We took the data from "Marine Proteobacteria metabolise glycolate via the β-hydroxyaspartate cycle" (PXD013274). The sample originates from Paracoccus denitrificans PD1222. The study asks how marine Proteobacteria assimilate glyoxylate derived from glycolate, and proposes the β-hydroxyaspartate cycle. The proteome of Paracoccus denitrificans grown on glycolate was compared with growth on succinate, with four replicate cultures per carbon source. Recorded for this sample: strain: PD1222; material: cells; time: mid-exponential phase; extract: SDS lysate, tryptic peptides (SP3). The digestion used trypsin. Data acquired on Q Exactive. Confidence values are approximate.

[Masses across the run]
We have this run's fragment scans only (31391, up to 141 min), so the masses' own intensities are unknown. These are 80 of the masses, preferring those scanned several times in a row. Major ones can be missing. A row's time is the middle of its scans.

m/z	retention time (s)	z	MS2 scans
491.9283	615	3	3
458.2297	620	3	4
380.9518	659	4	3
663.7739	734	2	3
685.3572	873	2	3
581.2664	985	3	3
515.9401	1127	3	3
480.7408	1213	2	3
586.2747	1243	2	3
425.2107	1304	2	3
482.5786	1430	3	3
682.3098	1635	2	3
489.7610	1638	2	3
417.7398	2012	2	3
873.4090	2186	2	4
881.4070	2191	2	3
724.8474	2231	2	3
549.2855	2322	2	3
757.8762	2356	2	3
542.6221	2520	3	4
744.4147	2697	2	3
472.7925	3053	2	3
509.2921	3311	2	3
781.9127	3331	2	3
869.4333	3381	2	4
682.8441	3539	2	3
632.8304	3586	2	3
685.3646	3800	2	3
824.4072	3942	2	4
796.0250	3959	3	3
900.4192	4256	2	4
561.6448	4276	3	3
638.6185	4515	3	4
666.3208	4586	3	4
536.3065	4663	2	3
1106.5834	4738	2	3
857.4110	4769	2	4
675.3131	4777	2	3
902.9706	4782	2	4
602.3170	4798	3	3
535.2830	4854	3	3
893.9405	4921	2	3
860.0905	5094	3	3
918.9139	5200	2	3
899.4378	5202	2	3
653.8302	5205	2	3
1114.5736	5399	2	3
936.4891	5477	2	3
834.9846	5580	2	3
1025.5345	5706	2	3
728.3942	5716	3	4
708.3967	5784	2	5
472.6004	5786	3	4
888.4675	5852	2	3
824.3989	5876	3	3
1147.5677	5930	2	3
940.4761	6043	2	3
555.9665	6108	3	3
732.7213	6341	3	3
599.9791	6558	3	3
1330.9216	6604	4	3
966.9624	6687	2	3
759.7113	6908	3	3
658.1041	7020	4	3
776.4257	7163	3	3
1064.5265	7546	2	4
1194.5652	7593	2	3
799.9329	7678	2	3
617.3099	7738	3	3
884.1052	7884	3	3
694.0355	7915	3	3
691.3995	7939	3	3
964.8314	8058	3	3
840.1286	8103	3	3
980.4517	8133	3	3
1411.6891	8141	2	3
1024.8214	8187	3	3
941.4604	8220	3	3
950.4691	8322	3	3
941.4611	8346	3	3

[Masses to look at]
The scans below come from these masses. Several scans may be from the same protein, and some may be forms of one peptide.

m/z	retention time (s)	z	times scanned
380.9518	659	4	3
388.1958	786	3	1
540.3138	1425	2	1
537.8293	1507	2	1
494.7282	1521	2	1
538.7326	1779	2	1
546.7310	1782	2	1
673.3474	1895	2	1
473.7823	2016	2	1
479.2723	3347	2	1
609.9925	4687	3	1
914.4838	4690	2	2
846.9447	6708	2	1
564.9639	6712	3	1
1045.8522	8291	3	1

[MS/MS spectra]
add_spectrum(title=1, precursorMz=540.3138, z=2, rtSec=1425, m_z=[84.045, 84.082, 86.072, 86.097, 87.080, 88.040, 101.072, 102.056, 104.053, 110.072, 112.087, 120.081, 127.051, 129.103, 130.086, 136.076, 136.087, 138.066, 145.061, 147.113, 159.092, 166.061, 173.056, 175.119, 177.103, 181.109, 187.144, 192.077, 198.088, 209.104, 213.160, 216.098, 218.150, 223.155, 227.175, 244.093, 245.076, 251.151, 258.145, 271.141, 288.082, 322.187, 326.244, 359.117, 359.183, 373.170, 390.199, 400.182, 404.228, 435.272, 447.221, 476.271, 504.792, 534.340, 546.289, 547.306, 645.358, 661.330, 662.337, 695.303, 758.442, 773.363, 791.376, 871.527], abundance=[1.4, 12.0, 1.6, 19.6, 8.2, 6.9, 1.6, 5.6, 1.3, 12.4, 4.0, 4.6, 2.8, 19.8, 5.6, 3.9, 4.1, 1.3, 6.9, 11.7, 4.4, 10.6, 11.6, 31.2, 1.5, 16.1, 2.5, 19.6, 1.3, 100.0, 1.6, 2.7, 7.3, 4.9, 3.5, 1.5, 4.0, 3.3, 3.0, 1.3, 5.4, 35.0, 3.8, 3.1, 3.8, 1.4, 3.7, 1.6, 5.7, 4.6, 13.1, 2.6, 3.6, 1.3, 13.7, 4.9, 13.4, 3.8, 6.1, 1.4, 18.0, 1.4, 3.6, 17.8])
Candidate sequences:
1) AHIIVVGNEK (99%)
From: Chromosome partitioning protein (Pden_3887, A1B8V9)
Interpreted peaks:
- immonium E-18, 84.045
- immonium K-17, 84.082
- immonium L/I, 86.097
- immonium E, 102.056
- immonium H, 110.072
- y1-18, 129.103
- y1-17, 130.086
- y1, 147.113
- a2, 181.109
- b2, 209.104
- internal IV, 213.160
- internal NE-28, 216.098
- internal HI-28, 223.155
- internal II, 227.175
- internal NE, 244.093
- internal HI, 251.151
- y2-18, 258.145
- internal VGN, 271.141
- b3, 322.187
- internal IIV, 326.244
- y3-17, 373.170
- y3, 390.199
- internal VGNE, 400.182
- b4, 435.272
- y4, 447.221
- y9^2, 504.792
- b5, 534.340
- y5, 546.289
- y6, 645.358
- y7, 758.442
- y8, 871.527

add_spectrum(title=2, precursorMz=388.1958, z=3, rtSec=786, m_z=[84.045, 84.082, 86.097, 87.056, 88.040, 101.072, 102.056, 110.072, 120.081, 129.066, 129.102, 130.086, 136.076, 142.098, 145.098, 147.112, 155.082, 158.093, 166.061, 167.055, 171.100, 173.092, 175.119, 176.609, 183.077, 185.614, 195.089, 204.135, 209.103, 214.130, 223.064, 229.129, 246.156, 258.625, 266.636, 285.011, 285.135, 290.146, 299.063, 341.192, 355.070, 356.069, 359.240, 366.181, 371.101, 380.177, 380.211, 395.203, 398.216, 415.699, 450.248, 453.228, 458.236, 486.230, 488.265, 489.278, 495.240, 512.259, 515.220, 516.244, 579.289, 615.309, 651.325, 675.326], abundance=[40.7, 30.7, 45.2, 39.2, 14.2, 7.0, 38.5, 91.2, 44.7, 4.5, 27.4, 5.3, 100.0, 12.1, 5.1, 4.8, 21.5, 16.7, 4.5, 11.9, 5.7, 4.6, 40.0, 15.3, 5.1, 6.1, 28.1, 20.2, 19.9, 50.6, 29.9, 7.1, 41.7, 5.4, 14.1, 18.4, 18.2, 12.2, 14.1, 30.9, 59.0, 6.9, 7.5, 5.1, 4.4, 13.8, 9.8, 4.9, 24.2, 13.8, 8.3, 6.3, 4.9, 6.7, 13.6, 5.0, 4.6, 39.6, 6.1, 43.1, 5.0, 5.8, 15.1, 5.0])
Candidate sequences:
1) RGPSNYFHGK (99%)
From: DUF2849 domain-containing protein (Pden_0654, A1AZS2)
Interpreted peaks:
- immonium K-17, 84.082
- immonium N, 87.056
- immonium H, 110.072
- immonium F, 120.081
- y1-18, 129.102
- y1-17, 130.086
- immonium Y, 136.076
- y1, 147.112
- y3^2, 171.100
- y2, 204.135
- b2, 214.130
- y3, 341.192
- b4, 398.216
- y4, 488.265
- b5, 512.259
- y5, 651.325
- b6, 675.326

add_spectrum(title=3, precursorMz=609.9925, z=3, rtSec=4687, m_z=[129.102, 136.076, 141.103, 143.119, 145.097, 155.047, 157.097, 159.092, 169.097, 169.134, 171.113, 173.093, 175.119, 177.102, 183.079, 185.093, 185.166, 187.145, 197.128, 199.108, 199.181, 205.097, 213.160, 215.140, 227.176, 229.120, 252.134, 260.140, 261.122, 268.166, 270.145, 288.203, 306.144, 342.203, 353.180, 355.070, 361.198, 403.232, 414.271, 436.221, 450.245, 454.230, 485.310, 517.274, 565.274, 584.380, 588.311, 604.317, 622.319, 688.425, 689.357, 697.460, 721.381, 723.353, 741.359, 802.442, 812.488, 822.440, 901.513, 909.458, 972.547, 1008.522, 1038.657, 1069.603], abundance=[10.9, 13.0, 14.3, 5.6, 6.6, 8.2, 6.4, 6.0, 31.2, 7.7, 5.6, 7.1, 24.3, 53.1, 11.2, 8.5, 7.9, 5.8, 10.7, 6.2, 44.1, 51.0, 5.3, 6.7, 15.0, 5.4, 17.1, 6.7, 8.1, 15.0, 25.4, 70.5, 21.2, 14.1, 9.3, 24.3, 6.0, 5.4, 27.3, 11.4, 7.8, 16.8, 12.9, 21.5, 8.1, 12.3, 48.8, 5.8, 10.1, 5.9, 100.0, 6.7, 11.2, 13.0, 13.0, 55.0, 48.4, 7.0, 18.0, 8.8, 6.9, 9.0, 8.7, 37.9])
Candidate sequences:
1) GFTPSPATPAVITANDLR (99%)
From: DUF2849 domain-containing protein (Pden_0654, A1AZS2)
Interpreted peaks:
- internal PA-28, 141.103
- internal AV-28, 143.119
- internal AT-28, 145.097
- internal PS-28, 157.097
- internal PA, 169.097
- internal AV, 171.113
- internal AT, 173.093
- y1, 175.119
- a2, 177.102
- internal PS, 185.093
- internal VI-28, 185.166
- internal IT-28, 187.145
- internal IT-18, 197.128
- internal TP, 199.108
- b2, 205.097
- internal VI, 213.160
- internal IT, 215.140
- internal DL, 229.120
- internal PAT-18, 252.134
- internal PAV, 268.166
- internal PAT, 270.145
- y2, 288.203
- b3, 306.144
- internal PSPA, 353.180
- y3, 403.232
- internal PSPAT, 454.230
- y4, 517.274
- y5, 588.311
- p-17^3, 604.317
- y6, 689.357
- b8-18, 741.359
- y7, 802.442
- y8, 901.513
- y9, 972.547
- b11-18, 1008.522
- y10, 1069.603

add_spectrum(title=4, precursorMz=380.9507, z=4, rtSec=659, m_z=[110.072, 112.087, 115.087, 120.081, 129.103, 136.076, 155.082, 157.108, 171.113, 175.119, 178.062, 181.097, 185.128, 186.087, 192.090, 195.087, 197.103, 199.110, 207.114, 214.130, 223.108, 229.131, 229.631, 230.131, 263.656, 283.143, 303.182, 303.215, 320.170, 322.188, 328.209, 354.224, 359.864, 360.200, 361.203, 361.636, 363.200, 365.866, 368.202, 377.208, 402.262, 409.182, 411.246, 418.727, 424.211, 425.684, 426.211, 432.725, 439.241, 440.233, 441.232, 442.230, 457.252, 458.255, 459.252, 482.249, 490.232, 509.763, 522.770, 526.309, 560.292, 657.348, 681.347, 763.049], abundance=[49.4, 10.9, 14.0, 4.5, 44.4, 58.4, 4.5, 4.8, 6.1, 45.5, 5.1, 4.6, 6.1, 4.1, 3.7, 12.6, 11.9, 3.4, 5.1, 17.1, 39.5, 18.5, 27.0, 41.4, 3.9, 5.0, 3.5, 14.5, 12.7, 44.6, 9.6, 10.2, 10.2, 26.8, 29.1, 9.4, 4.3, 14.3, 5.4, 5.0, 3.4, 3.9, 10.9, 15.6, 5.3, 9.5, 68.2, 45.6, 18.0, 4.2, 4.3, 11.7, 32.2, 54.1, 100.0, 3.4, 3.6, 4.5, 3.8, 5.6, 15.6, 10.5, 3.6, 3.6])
Candidate sequences:
1) RGPDGRPQPTHFR (99%)
From: DUF2849 domain-containing protein (Pden_0654, A1AZS2)
Interpreted peaks:
- immonium H, 110.072
- immonium R-17, 112.087
- immonium F, 120.081
- internal GP, 155.082
- y1-18, 157.108
- internal PT-28, 171.113
- y1, 175.119
- internal PT-18, 181.097
- b2-17, 197.103
- internal PT, 199.110
- b2, 214.130
- b6^2, 320.170
- y2, 322.188
- y9^3, 365.866
- b4-17, 409.182
- b8-17^2, 424.211
- b4, 426.211
- b8^2, 432.725
- internal GRPQ, 439.241
- b10-18^2, 522.770
- y4, 560.292
- y5, 657.348

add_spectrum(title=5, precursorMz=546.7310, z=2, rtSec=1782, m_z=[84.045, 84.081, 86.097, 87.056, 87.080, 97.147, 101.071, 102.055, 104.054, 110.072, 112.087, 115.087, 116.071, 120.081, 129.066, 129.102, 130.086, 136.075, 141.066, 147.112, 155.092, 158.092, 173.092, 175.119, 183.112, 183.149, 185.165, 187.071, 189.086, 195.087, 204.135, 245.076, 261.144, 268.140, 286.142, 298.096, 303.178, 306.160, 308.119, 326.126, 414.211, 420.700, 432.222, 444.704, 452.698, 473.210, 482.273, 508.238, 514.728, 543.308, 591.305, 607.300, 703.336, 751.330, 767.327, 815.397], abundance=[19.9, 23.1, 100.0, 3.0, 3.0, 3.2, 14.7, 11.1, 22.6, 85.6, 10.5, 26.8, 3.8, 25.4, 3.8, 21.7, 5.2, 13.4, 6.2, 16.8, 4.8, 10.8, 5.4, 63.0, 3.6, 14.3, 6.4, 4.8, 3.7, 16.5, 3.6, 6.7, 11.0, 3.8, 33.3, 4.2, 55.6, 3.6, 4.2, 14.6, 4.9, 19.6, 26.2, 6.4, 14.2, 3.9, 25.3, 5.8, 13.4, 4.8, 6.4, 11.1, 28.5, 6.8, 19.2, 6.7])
Candidate sequences:
1) MGHC(cam)VWM(ox)R (90%)
From: DUF2849 domain-containing protein (Pden_0654, A1AZS2)
Interpreted peaks:
- immonium M, 104.054
- immonium H, 110.072
- immonium R-17, 112.087
- y1-17, 158.092
- y1, 175.119
- b3-18, 308.119
- b3, 326.126
- y6-64^2, 420.700
- y6^2, 452.698
- y3, 508.238
- p-64^2, 514.728
- y4, 607.300
- y5-64, 703.336
- y5, 767.327

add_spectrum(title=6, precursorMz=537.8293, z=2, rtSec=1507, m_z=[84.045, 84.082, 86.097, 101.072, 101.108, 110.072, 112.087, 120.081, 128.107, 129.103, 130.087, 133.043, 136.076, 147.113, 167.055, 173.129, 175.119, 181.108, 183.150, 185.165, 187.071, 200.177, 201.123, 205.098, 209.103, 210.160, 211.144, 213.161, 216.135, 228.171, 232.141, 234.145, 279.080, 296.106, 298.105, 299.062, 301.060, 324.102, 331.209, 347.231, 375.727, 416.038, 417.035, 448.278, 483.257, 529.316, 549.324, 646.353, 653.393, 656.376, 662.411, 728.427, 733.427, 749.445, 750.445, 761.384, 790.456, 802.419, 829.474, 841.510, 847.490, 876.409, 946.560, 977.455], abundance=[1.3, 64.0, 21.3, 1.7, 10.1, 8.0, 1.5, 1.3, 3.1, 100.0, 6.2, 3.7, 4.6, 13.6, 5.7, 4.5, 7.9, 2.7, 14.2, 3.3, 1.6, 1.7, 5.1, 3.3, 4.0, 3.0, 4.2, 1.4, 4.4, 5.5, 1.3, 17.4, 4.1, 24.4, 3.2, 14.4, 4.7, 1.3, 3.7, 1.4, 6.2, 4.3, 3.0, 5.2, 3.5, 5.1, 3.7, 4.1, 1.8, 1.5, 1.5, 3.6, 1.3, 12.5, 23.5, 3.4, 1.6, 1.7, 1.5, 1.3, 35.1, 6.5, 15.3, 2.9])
Candidate sequences:
1) KVGGALTTLSK (99%)
From: Chromosome partitioning protein (Pden_3887, A1B8V9)
Interpreted peaks:
- immonium K-17, 84.082
- immonium L/I, 86.097
- a1, 101.108
- y1-18, 129.103
- y1-17, 130.087
- y1, 147.113
- a2, 200.177
- b2-18, 210.160
- b2-17, 211.144
- y2-18, 216.135
- b2, 228.171
- y2, 234.145
- y3, 347.231
- y4, 448.278
- p-17^2, 529.316
- y5, 549.324
- y6, 662.411
- b8, 728.427
- y9-18, 829.474
- b9, 841.510
- y9, 847.490
- y10, 946.560
Apparently also in the isolation window: VTDDSIDVGR [z=2] - y1 175.119, b2 201.123, y2 232.141, y3 331.209, y6 646.353, y7 761.384, y8 876.409, y9 977.455

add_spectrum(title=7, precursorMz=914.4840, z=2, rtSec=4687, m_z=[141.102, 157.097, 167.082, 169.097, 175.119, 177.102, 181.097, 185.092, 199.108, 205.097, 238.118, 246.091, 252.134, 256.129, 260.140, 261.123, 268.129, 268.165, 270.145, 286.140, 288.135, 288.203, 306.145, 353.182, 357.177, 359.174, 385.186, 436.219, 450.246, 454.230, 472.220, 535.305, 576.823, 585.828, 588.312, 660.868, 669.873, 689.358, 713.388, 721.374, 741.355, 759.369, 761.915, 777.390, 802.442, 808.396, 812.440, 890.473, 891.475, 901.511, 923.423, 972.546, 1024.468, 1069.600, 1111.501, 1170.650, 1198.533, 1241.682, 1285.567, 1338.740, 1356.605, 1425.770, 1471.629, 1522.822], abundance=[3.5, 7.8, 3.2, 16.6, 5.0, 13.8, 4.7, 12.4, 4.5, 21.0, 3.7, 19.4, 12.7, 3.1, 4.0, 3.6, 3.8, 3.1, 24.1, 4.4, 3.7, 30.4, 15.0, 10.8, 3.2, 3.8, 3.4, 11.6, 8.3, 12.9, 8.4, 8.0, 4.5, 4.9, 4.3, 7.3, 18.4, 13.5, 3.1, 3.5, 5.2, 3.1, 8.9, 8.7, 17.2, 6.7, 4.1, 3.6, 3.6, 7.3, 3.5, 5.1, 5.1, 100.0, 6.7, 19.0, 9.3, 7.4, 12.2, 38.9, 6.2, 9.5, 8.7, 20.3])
The same neutral mass as scan 3, at another charge and at about the same time. Recurring here: that scan's y1, y2, y5, y6, y7, y8, y9 and y10.
Candidate sequences:
1) GFTPSPATPAVITANDLR (99%)
From: DUF2849 domain-containing protein (Pden_0654, A1AZS2)
Interpreted peaks:
- internal PA-28, 141.102
- internal PS-28, 157.097
- internal PS-18, 167.082
- internal PA, 169.097
- y1, 175.119
- a2, 177.102
- internal TP-18, 181.097
- internal PS, 185.092
- internal TP, 199.108
- b2, 205.097
- internal SPA-18, 238.118
- internal PAT-18, 252.134
- internal SPA, 256.129
- internal TPS-18, 268.129
- internal PAV, 268.165
- internal PAT, 270.145
- internal TPS, 286.140
- b3-18, 288.135
- y2, 288.203
- b3, 306.145
- internal PSPA, 353.182
- internal SPAT, 357.177
- b4-18, 385.186
- internal PSPAT, 454.230
- b5-18, 472.220
- y10^2, 535.305
- y11-18^2, 576.823
- y11^2, 585.828
- y5, 588.312
- y13-18^2, 660.868
- y13^2, 669.873
- y6, 689.358
- y14^2, 713.388
- b8-18, 741.355
- b8, 759.369
- y15^2, 761.915
- y7, 802.442
- y16^2, 812.440
- y8, 901.511
- y9, 972.546
- y10, 1069.600
- y11, 1170.650
- y12, 1241.682
- y13, 1338.740
- y14, 1425.770
- y15, 1522.822
Apparently also in the isolation window: MNIDASSSTDSGVDFGAR [z=2] - b2 246.091, b3 359.174, y4 450.246, y8 808.396, y9 923.423, y10 1024.468, y11 1111.501, y12 1198.533, y13 1285.567, y14 1356.605, y15 1471.629

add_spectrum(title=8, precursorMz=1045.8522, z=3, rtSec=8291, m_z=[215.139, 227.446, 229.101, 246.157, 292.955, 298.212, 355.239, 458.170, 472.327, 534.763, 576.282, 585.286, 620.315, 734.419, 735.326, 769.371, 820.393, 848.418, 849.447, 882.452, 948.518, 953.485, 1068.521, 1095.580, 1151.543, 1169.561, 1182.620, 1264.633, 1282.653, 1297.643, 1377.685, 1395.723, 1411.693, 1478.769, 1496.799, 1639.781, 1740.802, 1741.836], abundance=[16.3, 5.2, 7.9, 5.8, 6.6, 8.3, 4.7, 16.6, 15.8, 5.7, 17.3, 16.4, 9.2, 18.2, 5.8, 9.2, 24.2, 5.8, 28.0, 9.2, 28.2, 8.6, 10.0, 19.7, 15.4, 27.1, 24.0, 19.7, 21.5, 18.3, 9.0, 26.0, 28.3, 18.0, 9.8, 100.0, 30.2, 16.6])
Candidate sequences:
1) LSQMAHTLADTLITPMNDSFVDFDLLAR (99%)
From: Chromosome partitioning protein (Pden_3887, A1B8V9)
Interpreted peaks:
- internal TL, 215.139
- internal PM, 229.101
- y2, 246.157
- internal LLA, 298.212
- internal PMND, 458.170
- y4, 472.327
- b10^2, 534.763
- b11-18^2, 576.282
- b11^2, 585.286
- y6, 734.419
- b7, 769.371
- y14^2, 820.393
- y7, 849.447
- b8, 882.452
- y8, 948.518
- b9, 953.485
- b10, 1068.521
- y9, 1095.580
- b11-18, 1151.543
- b11, 1169.561
- y10, 1182.620
- b12-18, 1264.633
- b12, 1282.653
- y11, 1297.643
- b13, 1395.723
- y12, 1411.693
- b14-18, 1478.769
- b14, 1496.799
- y14, 1639.781
- y15, 1740.802

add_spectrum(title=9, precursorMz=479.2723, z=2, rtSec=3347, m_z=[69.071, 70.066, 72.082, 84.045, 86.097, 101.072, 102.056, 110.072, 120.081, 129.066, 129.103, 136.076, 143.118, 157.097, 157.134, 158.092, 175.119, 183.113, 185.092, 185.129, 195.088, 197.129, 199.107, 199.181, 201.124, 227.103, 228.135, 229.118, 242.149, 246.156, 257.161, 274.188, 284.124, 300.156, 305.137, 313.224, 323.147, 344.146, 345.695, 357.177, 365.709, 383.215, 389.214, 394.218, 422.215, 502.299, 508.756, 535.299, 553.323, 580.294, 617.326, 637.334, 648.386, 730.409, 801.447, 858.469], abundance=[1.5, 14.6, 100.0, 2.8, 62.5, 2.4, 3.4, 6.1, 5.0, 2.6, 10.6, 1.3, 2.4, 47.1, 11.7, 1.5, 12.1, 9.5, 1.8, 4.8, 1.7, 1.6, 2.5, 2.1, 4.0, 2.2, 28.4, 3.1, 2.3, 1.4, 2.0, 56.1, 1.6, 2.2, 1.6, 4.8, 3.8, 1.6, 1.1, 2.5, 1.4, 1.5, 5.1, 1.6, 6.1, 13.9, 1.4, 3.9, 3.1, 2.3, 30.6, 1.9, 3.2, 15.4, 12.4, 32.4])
Candidate sequences:
1) VGALDLDVR (99%)
From: Chromosome partitioning protein (Pden_3887, A1B8V9)
Interpreted peaks:
- immonium V, 72.082
- immonium L/I, 86.097
- internal GA-28, 101.072
- internal GA, 129.066
- a2, 129.103
- b2, 157.097
- internal AL-28, 157.134
- y1-17, 158.092
- y1, 175.119
- internal AL, 185.129
- internal LD-28, 201.124
- b3, 228.135
- internal LD, 229.118
- internal GAL, 242.149
- y2-17, 257.161
- y2, 274.188
- internal ALD, 300.156
- internal DLD, 344.146
- internal GALD, 357.177
- y6^2, 365.709
- y3, 389.214
- y4, 502.299
- y5, 617.326
- y6, 730.409
- y7, 801.447
- y8, 858.469

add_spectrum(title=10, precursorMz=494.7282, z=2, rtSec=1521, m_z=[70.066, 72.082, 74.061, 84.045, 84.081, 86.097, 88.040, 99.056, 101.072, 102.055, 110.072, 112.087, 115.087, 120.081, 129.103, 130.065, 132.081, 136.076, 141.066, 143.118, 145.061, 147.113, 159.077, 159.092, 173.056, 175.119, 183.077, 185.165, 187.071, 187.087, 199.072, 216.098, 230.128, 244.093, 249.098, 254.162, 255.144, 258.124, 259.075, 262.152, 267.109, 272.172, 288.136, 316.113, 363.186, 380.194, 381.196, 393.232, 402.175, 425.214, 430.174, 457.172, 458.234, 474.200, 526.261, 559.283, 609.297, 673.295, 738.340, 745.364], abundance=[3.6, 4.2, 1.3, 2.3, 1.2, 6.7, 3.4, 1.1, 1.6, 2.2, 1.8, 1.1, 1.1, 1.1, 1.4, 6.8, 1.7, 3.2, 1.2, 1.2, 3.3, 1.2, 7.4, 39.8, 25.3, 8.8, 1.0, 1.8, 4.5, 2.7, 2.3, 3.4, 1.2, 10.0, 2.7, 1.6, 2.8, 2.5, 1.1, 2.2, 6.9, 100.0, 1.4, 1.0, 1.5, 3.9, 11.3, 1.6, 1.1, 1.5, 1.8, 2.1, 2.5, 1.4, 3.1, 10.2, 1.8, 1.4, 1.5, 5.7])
Candidate sequences:
1) DGAWTADPR (99%)
From: DUF2849 domain-containing protein (Pden_0654, A1AZS2)
Interpreted peaks:
- immonium P, 70.066
- immonium T, 74.061
- a1, 88.040
- immonium R-17, 112.087
- a2, 145.061
- internal AD-28, 159.077
- immonium W, 159.092
- b2, 173.056
- y1, 175.119
- internal AD, 187.071
- a3, 216.098
- internal AW-28, 230.128
- b3, 244.093
- y2-18, 254.162
- y2-17, 255.144
- internal AW, 258.124
- y2, 272.172
- internal WT, 288.136
- a4, 402.175
- b4, 430.174
- y4, 458.234
- internal WTAD, 474.200
- y5, 559.283
- y6, 745.364

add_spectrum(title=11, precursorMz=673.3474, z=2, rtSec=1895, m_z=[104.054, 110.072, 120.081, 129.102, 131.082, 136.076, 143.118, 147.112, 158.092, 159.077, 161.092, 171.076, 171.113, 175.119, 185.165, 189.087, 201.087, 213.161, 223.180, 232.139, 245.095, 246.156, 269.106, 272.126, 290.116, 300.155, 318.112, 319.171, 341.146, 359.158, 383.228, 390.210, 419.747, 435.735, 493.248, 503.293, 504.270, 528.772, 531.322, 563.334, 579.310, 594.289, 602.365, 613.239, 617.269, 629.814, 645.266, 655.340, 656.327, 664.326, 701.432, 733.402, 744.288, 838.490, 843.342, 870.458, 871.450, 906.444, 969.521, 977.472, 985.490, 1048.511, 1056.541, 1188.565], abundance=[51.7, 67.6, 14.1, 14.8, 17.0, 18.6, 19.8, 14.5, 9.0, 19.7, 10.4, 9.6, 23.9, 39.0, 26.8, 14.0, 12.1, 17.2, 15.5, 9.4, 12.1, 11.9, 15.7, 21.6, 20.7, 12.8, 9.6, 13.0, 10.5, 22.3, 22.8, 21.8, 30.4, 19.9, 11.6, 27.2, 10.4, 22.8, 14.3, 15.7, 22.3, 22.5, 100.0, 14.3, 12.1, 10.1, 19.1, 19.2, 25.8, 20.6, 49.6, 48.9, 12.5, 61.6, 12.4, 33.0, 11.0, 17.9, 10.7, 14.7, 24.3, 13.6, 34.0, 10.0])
Candidate sequences:
1) STTSMHVATALAR (99%)
From: Chromosome partitioning protein (Pden_3887, A1B8V9)
Interpreted peaks:
- immonium M, 104.054
- immonium H, 110.072
- internal VA-28, 143.118
- y1-17, 158.092
- a2, 161.092
- b2-18, 171.076
- internal VA, 171.113
- y1, 175.119
- b2, 189.087
- y2, 246.156
- internal MH, 269.106
- b3-18, 272.126
- b4-18, 359.158
- y8^2, 419.747
- y5, 531.322
- y11^2, 579.310
- y6, 602.365
- a6, 617.269
- b6, 645.266
- y7, 701.432
- y8, 838.490
- y9, 969.521
Apparently also in the isolation window: SAMADHMVIASGR [z=2] - b2 159.077, y2 232.139, b3 290.116, y3 319.171, y4 390.210, y5 503.293, b6 613.239, y7 733.402, y8 870.458, y9 985.490

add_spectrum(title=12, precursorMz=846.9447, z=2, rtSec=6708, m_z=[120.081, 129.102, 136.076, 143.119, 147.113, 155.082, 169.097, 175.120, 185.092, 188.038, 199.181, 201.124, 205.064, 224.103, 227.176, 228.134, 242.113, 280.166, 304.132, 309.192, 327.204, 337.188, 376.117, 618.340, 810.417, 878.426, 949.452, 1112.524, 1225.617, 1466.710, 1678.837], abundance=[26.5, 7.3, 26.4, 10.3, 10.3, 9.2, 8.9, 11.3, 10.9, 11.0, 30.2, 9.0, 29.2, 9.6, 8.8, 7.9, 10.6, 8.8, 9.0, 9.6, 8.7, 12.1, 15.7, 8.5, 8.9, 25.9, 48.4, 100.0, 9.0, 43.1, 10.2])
Candidate sequences:
1) ILGPSIYAEMVWSAR (99%)
From: Chromosome partitioning protein (Pden_3887, A1B8V9)
Interpreted peaks:
- immonium Y, 136.076
- internal GP, 155.082
- y1, 175.120
- internal PS, 185.092
- a2, 199.181
- internal SI, 201.124
- internal GPS-18, 224.103
- b2, 227.176
- internal GPS, 242.113
- y5, 618.340
- y7, 878.426
- y8, 949.452
- y9, 1112.524
- y10, 1225.617
- y13, 1466.710

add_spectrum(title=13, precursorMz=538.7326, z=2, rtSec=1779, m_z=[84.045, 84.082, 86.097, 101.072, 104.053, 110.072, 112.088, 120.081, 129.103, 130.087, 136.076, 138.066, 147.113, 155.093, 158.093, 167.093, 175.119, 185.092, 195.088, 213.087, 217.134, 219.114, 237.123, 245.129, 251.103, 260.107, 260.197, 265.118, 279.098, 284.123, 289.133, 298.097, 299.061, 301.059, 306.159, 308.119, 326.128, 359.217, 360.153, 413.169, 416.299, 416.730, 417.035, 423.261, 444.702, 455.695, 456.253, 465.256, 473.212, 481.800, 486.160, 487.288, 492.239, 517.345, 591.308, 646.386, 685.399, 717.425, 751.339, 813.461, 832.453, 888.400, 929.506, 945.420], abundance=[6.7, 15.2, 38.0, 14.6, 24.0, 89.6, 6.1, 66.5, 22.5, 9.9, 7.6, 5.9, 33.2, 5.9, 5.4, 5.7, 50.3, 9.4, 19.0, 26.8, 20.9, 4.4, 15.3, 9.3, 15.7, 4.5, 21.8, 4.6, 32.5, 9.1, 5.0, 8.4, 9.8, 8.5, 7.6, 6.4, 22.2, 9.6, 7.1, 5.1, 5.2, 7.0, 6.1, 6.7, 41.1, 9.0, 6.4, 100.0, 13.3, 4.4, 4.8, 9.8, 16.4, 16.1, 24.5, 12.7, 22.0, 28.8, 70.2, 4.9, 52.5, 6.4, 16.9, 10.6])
Relative to scan 5, this peptide measures about 16.00 Da lighter. Shared peaks include that scan's b3 and y1. Moved by the same mass, divided by the ion's charge: scan 5's y3 to 492.239, y4 to 591.308, y5 to 751.339, y6^2 to 444.702.
Candidate sequences:
1) MGHC(cam)VWMR (99%)
From: DUF2849 domain-containing protein (Pden_0654, A1AZS2)
Interpreted peaks:
- immonium M, 104.053
- immonium H, 110.072
- immonium R-17, 112.088
- y1-17, 158.093
- y1, 175.119
- y2-17, 289.133
- y2, 306.159
- b3-18, 308.119
- b3, 326.128
- y6^2, 444.702
- y7^2, 473.212
- b4, 486.160
- y3, 492.239
- y4, 591.308
- y5, 751.339
- y6, 888.400
- y7, 945.420

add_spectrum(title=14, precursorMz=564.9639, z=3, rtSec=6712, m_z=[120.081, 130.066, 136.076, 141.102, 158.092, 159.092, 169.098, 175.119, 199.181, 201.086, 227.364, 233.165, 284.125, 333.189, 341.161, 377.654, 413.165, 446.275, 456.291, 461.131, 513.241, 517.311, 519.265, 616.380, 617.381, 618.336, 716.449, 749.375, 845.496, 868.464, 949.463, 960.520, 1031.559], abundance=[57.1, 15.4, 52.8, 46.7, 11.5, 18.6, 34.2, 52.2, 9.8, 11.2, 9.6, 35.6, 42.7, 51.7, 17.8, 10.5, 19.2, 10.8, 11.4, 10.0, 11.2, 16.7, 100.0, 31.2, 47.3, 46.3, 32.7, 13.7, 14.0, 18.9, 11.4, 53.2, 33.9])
Same neutral mass as scan 12, at another charge and at about the same time. The peaks in common include scan 12's y1, y5 and y8.
Candidate sequences:
1) ILGPSIYAEMVWSAR (90%)
From: Chromosome partitioning protein (Pden_3887, A1B8V9)
Interpreted peaks:
- immonium Y, 136.076
- y1-17, 158.092
- immonium W, 159.092
- y1, 175.119
- a2, 199.181
- y3, 333.189
- y4, 519.265
- y5, 618.336
- y6, 749.375
- y8, 949.463

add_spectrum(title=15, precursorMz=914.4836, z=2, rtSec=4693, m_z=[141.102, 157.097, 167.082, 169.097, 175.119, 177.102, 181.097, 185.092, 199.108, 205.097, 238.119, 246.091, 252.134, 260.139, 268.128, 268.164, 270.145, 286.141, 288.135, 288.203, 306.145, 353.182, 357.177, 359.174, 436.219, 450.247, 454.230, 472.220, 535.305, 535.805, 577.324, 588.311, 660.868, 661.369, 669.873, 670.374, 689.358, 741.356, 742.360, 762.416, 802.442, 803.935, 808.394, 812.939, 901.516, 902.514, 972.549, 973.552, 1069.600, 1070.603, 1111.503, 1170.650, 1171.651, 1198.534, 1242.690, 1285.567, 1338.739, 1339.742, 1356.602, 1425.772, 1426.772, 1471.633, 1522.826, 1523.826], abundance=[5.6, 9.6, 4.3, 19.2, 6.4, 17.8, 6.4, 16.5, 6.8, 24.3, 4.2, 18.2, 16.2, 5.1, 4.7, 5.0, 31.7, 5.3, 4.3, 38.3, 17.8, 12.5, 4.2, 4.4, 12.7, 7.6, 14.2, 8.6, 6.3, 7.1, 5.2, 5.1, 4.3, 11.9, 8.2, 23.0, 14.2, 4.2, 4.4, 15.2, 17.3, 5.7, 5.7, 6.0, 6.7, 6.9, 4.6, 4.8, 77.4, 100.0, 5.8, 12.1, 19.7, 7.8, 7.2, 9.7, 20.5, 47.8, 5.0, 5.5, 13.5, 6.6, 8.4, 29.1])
The same precursor as scan 7 and at about the same time. Recurring here: scan 7's y9, y10, y10^2, y11, y13, y13^2, y14 and y15.
Candidate sequences:
1) GFTPSPATPAVITANDLR (99%)
From: DUF2849 domain-containing protein (Pden_0654, A1AZS2)
Interpreted peaks:
- y1, 175.119
- a2, 177.102
- b2, 205.097
- internal PAT-18, 252.134
- internal TPS-18, 268.128
- internal PAV, 268.164
- internal PAT, 270.145
- internal TPS, 286.141
- b3-18, 288.135
- y2, 288.203
- b3, 306.145
- internal PSPA, 353.182
- internal SPAT, 357.177
- internal PSPAT, 454.230
- b5-18, 472.220
- y10^2, 535.305
- y10^2+i, 535.805
- y5, 588.311
- y13-18^2, 660.868
- y13^2, 669.873
- y6, 689.358
- b8-18, 741.356
- y7, 802.442
- y8, 901.516
- y8+i, 902.514
- y9, 972.549
- y9+i, 973.552
- y10, 1069.600
- y10+i, 1070.603
- y11, 1170.650
- y13, 1338.739
- y14, 1425.772
- y15, 1522.826
Apparently also in the isolation window: MNIDASSSTDSGVDFGAR [z=2] - b2 246.091, b3 359.174, y4 450.247, y8 808.394, y11 1111.503, y12 1198.534, y13 1285.567, y14 1356.602, y15 1471.633

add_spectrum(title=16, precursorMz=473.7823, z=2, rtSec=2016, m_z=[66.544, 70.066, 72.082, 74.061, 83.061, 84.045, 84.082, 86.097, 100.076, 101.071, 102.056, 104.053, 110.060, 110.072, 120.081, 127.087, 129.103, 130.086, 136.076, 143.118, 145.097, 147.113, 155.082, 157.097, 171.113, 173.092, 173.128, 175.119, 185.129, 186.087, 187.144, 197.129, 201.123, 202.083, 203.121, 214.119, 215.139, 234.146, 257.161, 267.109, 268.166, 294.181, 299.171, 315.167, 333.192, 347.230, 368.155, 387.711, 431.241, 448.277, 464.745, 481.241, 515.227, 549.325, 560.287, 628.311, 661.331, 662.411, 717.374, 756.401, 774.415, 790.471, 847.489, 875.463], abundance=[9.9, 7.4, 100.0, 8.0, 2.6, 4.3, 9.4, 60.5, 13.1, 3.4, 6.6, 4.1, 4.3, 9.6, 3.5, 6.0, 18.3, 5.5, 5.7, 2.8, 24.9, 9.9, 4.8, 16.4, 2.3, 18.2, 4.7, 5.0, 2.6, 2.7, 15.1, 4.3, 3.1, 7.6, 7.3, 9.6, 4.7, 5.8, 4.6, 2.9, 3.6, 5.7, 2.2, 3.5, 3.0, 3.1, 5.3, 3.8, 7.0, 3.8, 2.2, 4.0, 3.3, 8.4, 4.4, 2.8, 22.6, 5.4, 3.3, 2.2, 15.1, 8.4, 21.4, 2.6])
Relative to scan 6, the neutral mass is about 128.09 Da lighter. The peaks in common include scan 6's y1, y2, y3, y4, y5, y6 and y9.
Candidate sequences:
1) VGGALTTLSK (99%)
From: Chromosome partitioning protein (Pden_3887, A1B8V9)
Interpreted peaks:
- immonium V, 72.082
- immonium T, 74.061
- immonium K-17, 84.082
- immonium L/I, 86.097
- a2, 129.103
- y1-17, 130.086
- y1, 147.113
- b2, 157.097
- internal LS-28, 173.128
- internal AL, 185.129
- internal GGA, 186.087
- internal LT-28, 187.144
- internal LT-18, 197.129
- internal LS, 201.123
- b3, 214.119
- internal LT, 215.139
- y2, 234.146
- internal GGAL, 299.171
- y3, 347.230
- y4, 448.277
- y5, 549.325
- y6, 662.411
- y8, 790.471
- y9, 847.489

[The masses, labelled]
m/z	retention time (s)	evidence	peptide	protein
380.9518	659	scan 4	RGPDGRPQPTHFR	DUF2849 domain-containing protein (A1AZS2)
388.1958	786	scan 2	RGPSNYFHGK	DUF2849 domain-containing protein (A1AZS2)
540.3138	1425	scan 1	AHIIVVGNEK	Chromosome partitioning protein (A1B8V9)
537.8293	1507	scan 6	KVGGALTTLSK	Chromosome partitioning protein (A1B8V9)
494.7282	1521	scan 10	DGAWTADPR	DUF2849 domain-containing protein (A1AZS2)
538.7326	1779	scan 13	MGHC(cam)VWMR	DUF2849 domain-containing protein (A1AZS2)
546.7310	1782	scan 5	MGHC(cam)VWM(ox)R	DUF2849 domain-containing protein (A1AZS2)
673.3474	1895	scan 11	STTSMHVATALAR	Chromosome partitioning protein (A1B8V9)
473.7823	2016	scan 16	VGGALTTLSK	Chromosome partitioning protein (A1B8V9)
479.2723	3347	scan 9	VGALDLDVR	Chromosome partitioning protein (A1B8V9)
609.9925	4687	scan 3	GFTPSPATPAVITANDLR	DUF2849 domain-containing protein (A1AZS2)
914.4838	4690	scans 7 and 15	GFTPSPATPAVITANDLR	DUF2849 domain-containing protein (A1AZS2)
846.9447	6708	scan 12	ILGPSIYAEMVWSAR	Chromosome partitioning protein (A1B8V9)
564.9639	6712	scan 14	ILGPSIYAEMVWSAR	Chromosome partitioning protein (A1B8V9)
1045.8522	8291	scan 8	LSQMAHTLADTLITPMNDSFVDFDLLAR	Chromosome partitioning protein (A1B8V9)

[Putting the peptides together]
- Scans 1, 6, 8, 9, 11, 12, 14 and 16: 7 peptides of Chromosome partitioning protein (Pden_3887, A1B8V9). These scans cover residues 2-11, 17-29, 34-42, 108-135, 142-156 and 186-196 of its 260 residues.
- Scans 2, 3, 4, 5, 7, 10, 13 and 15: 5 peptides of DUF2849 domain-containing protein (Pden_0654, A1AZS2). These scans cover residues 21-55, 90-102 and 108-117 of its 126 residues.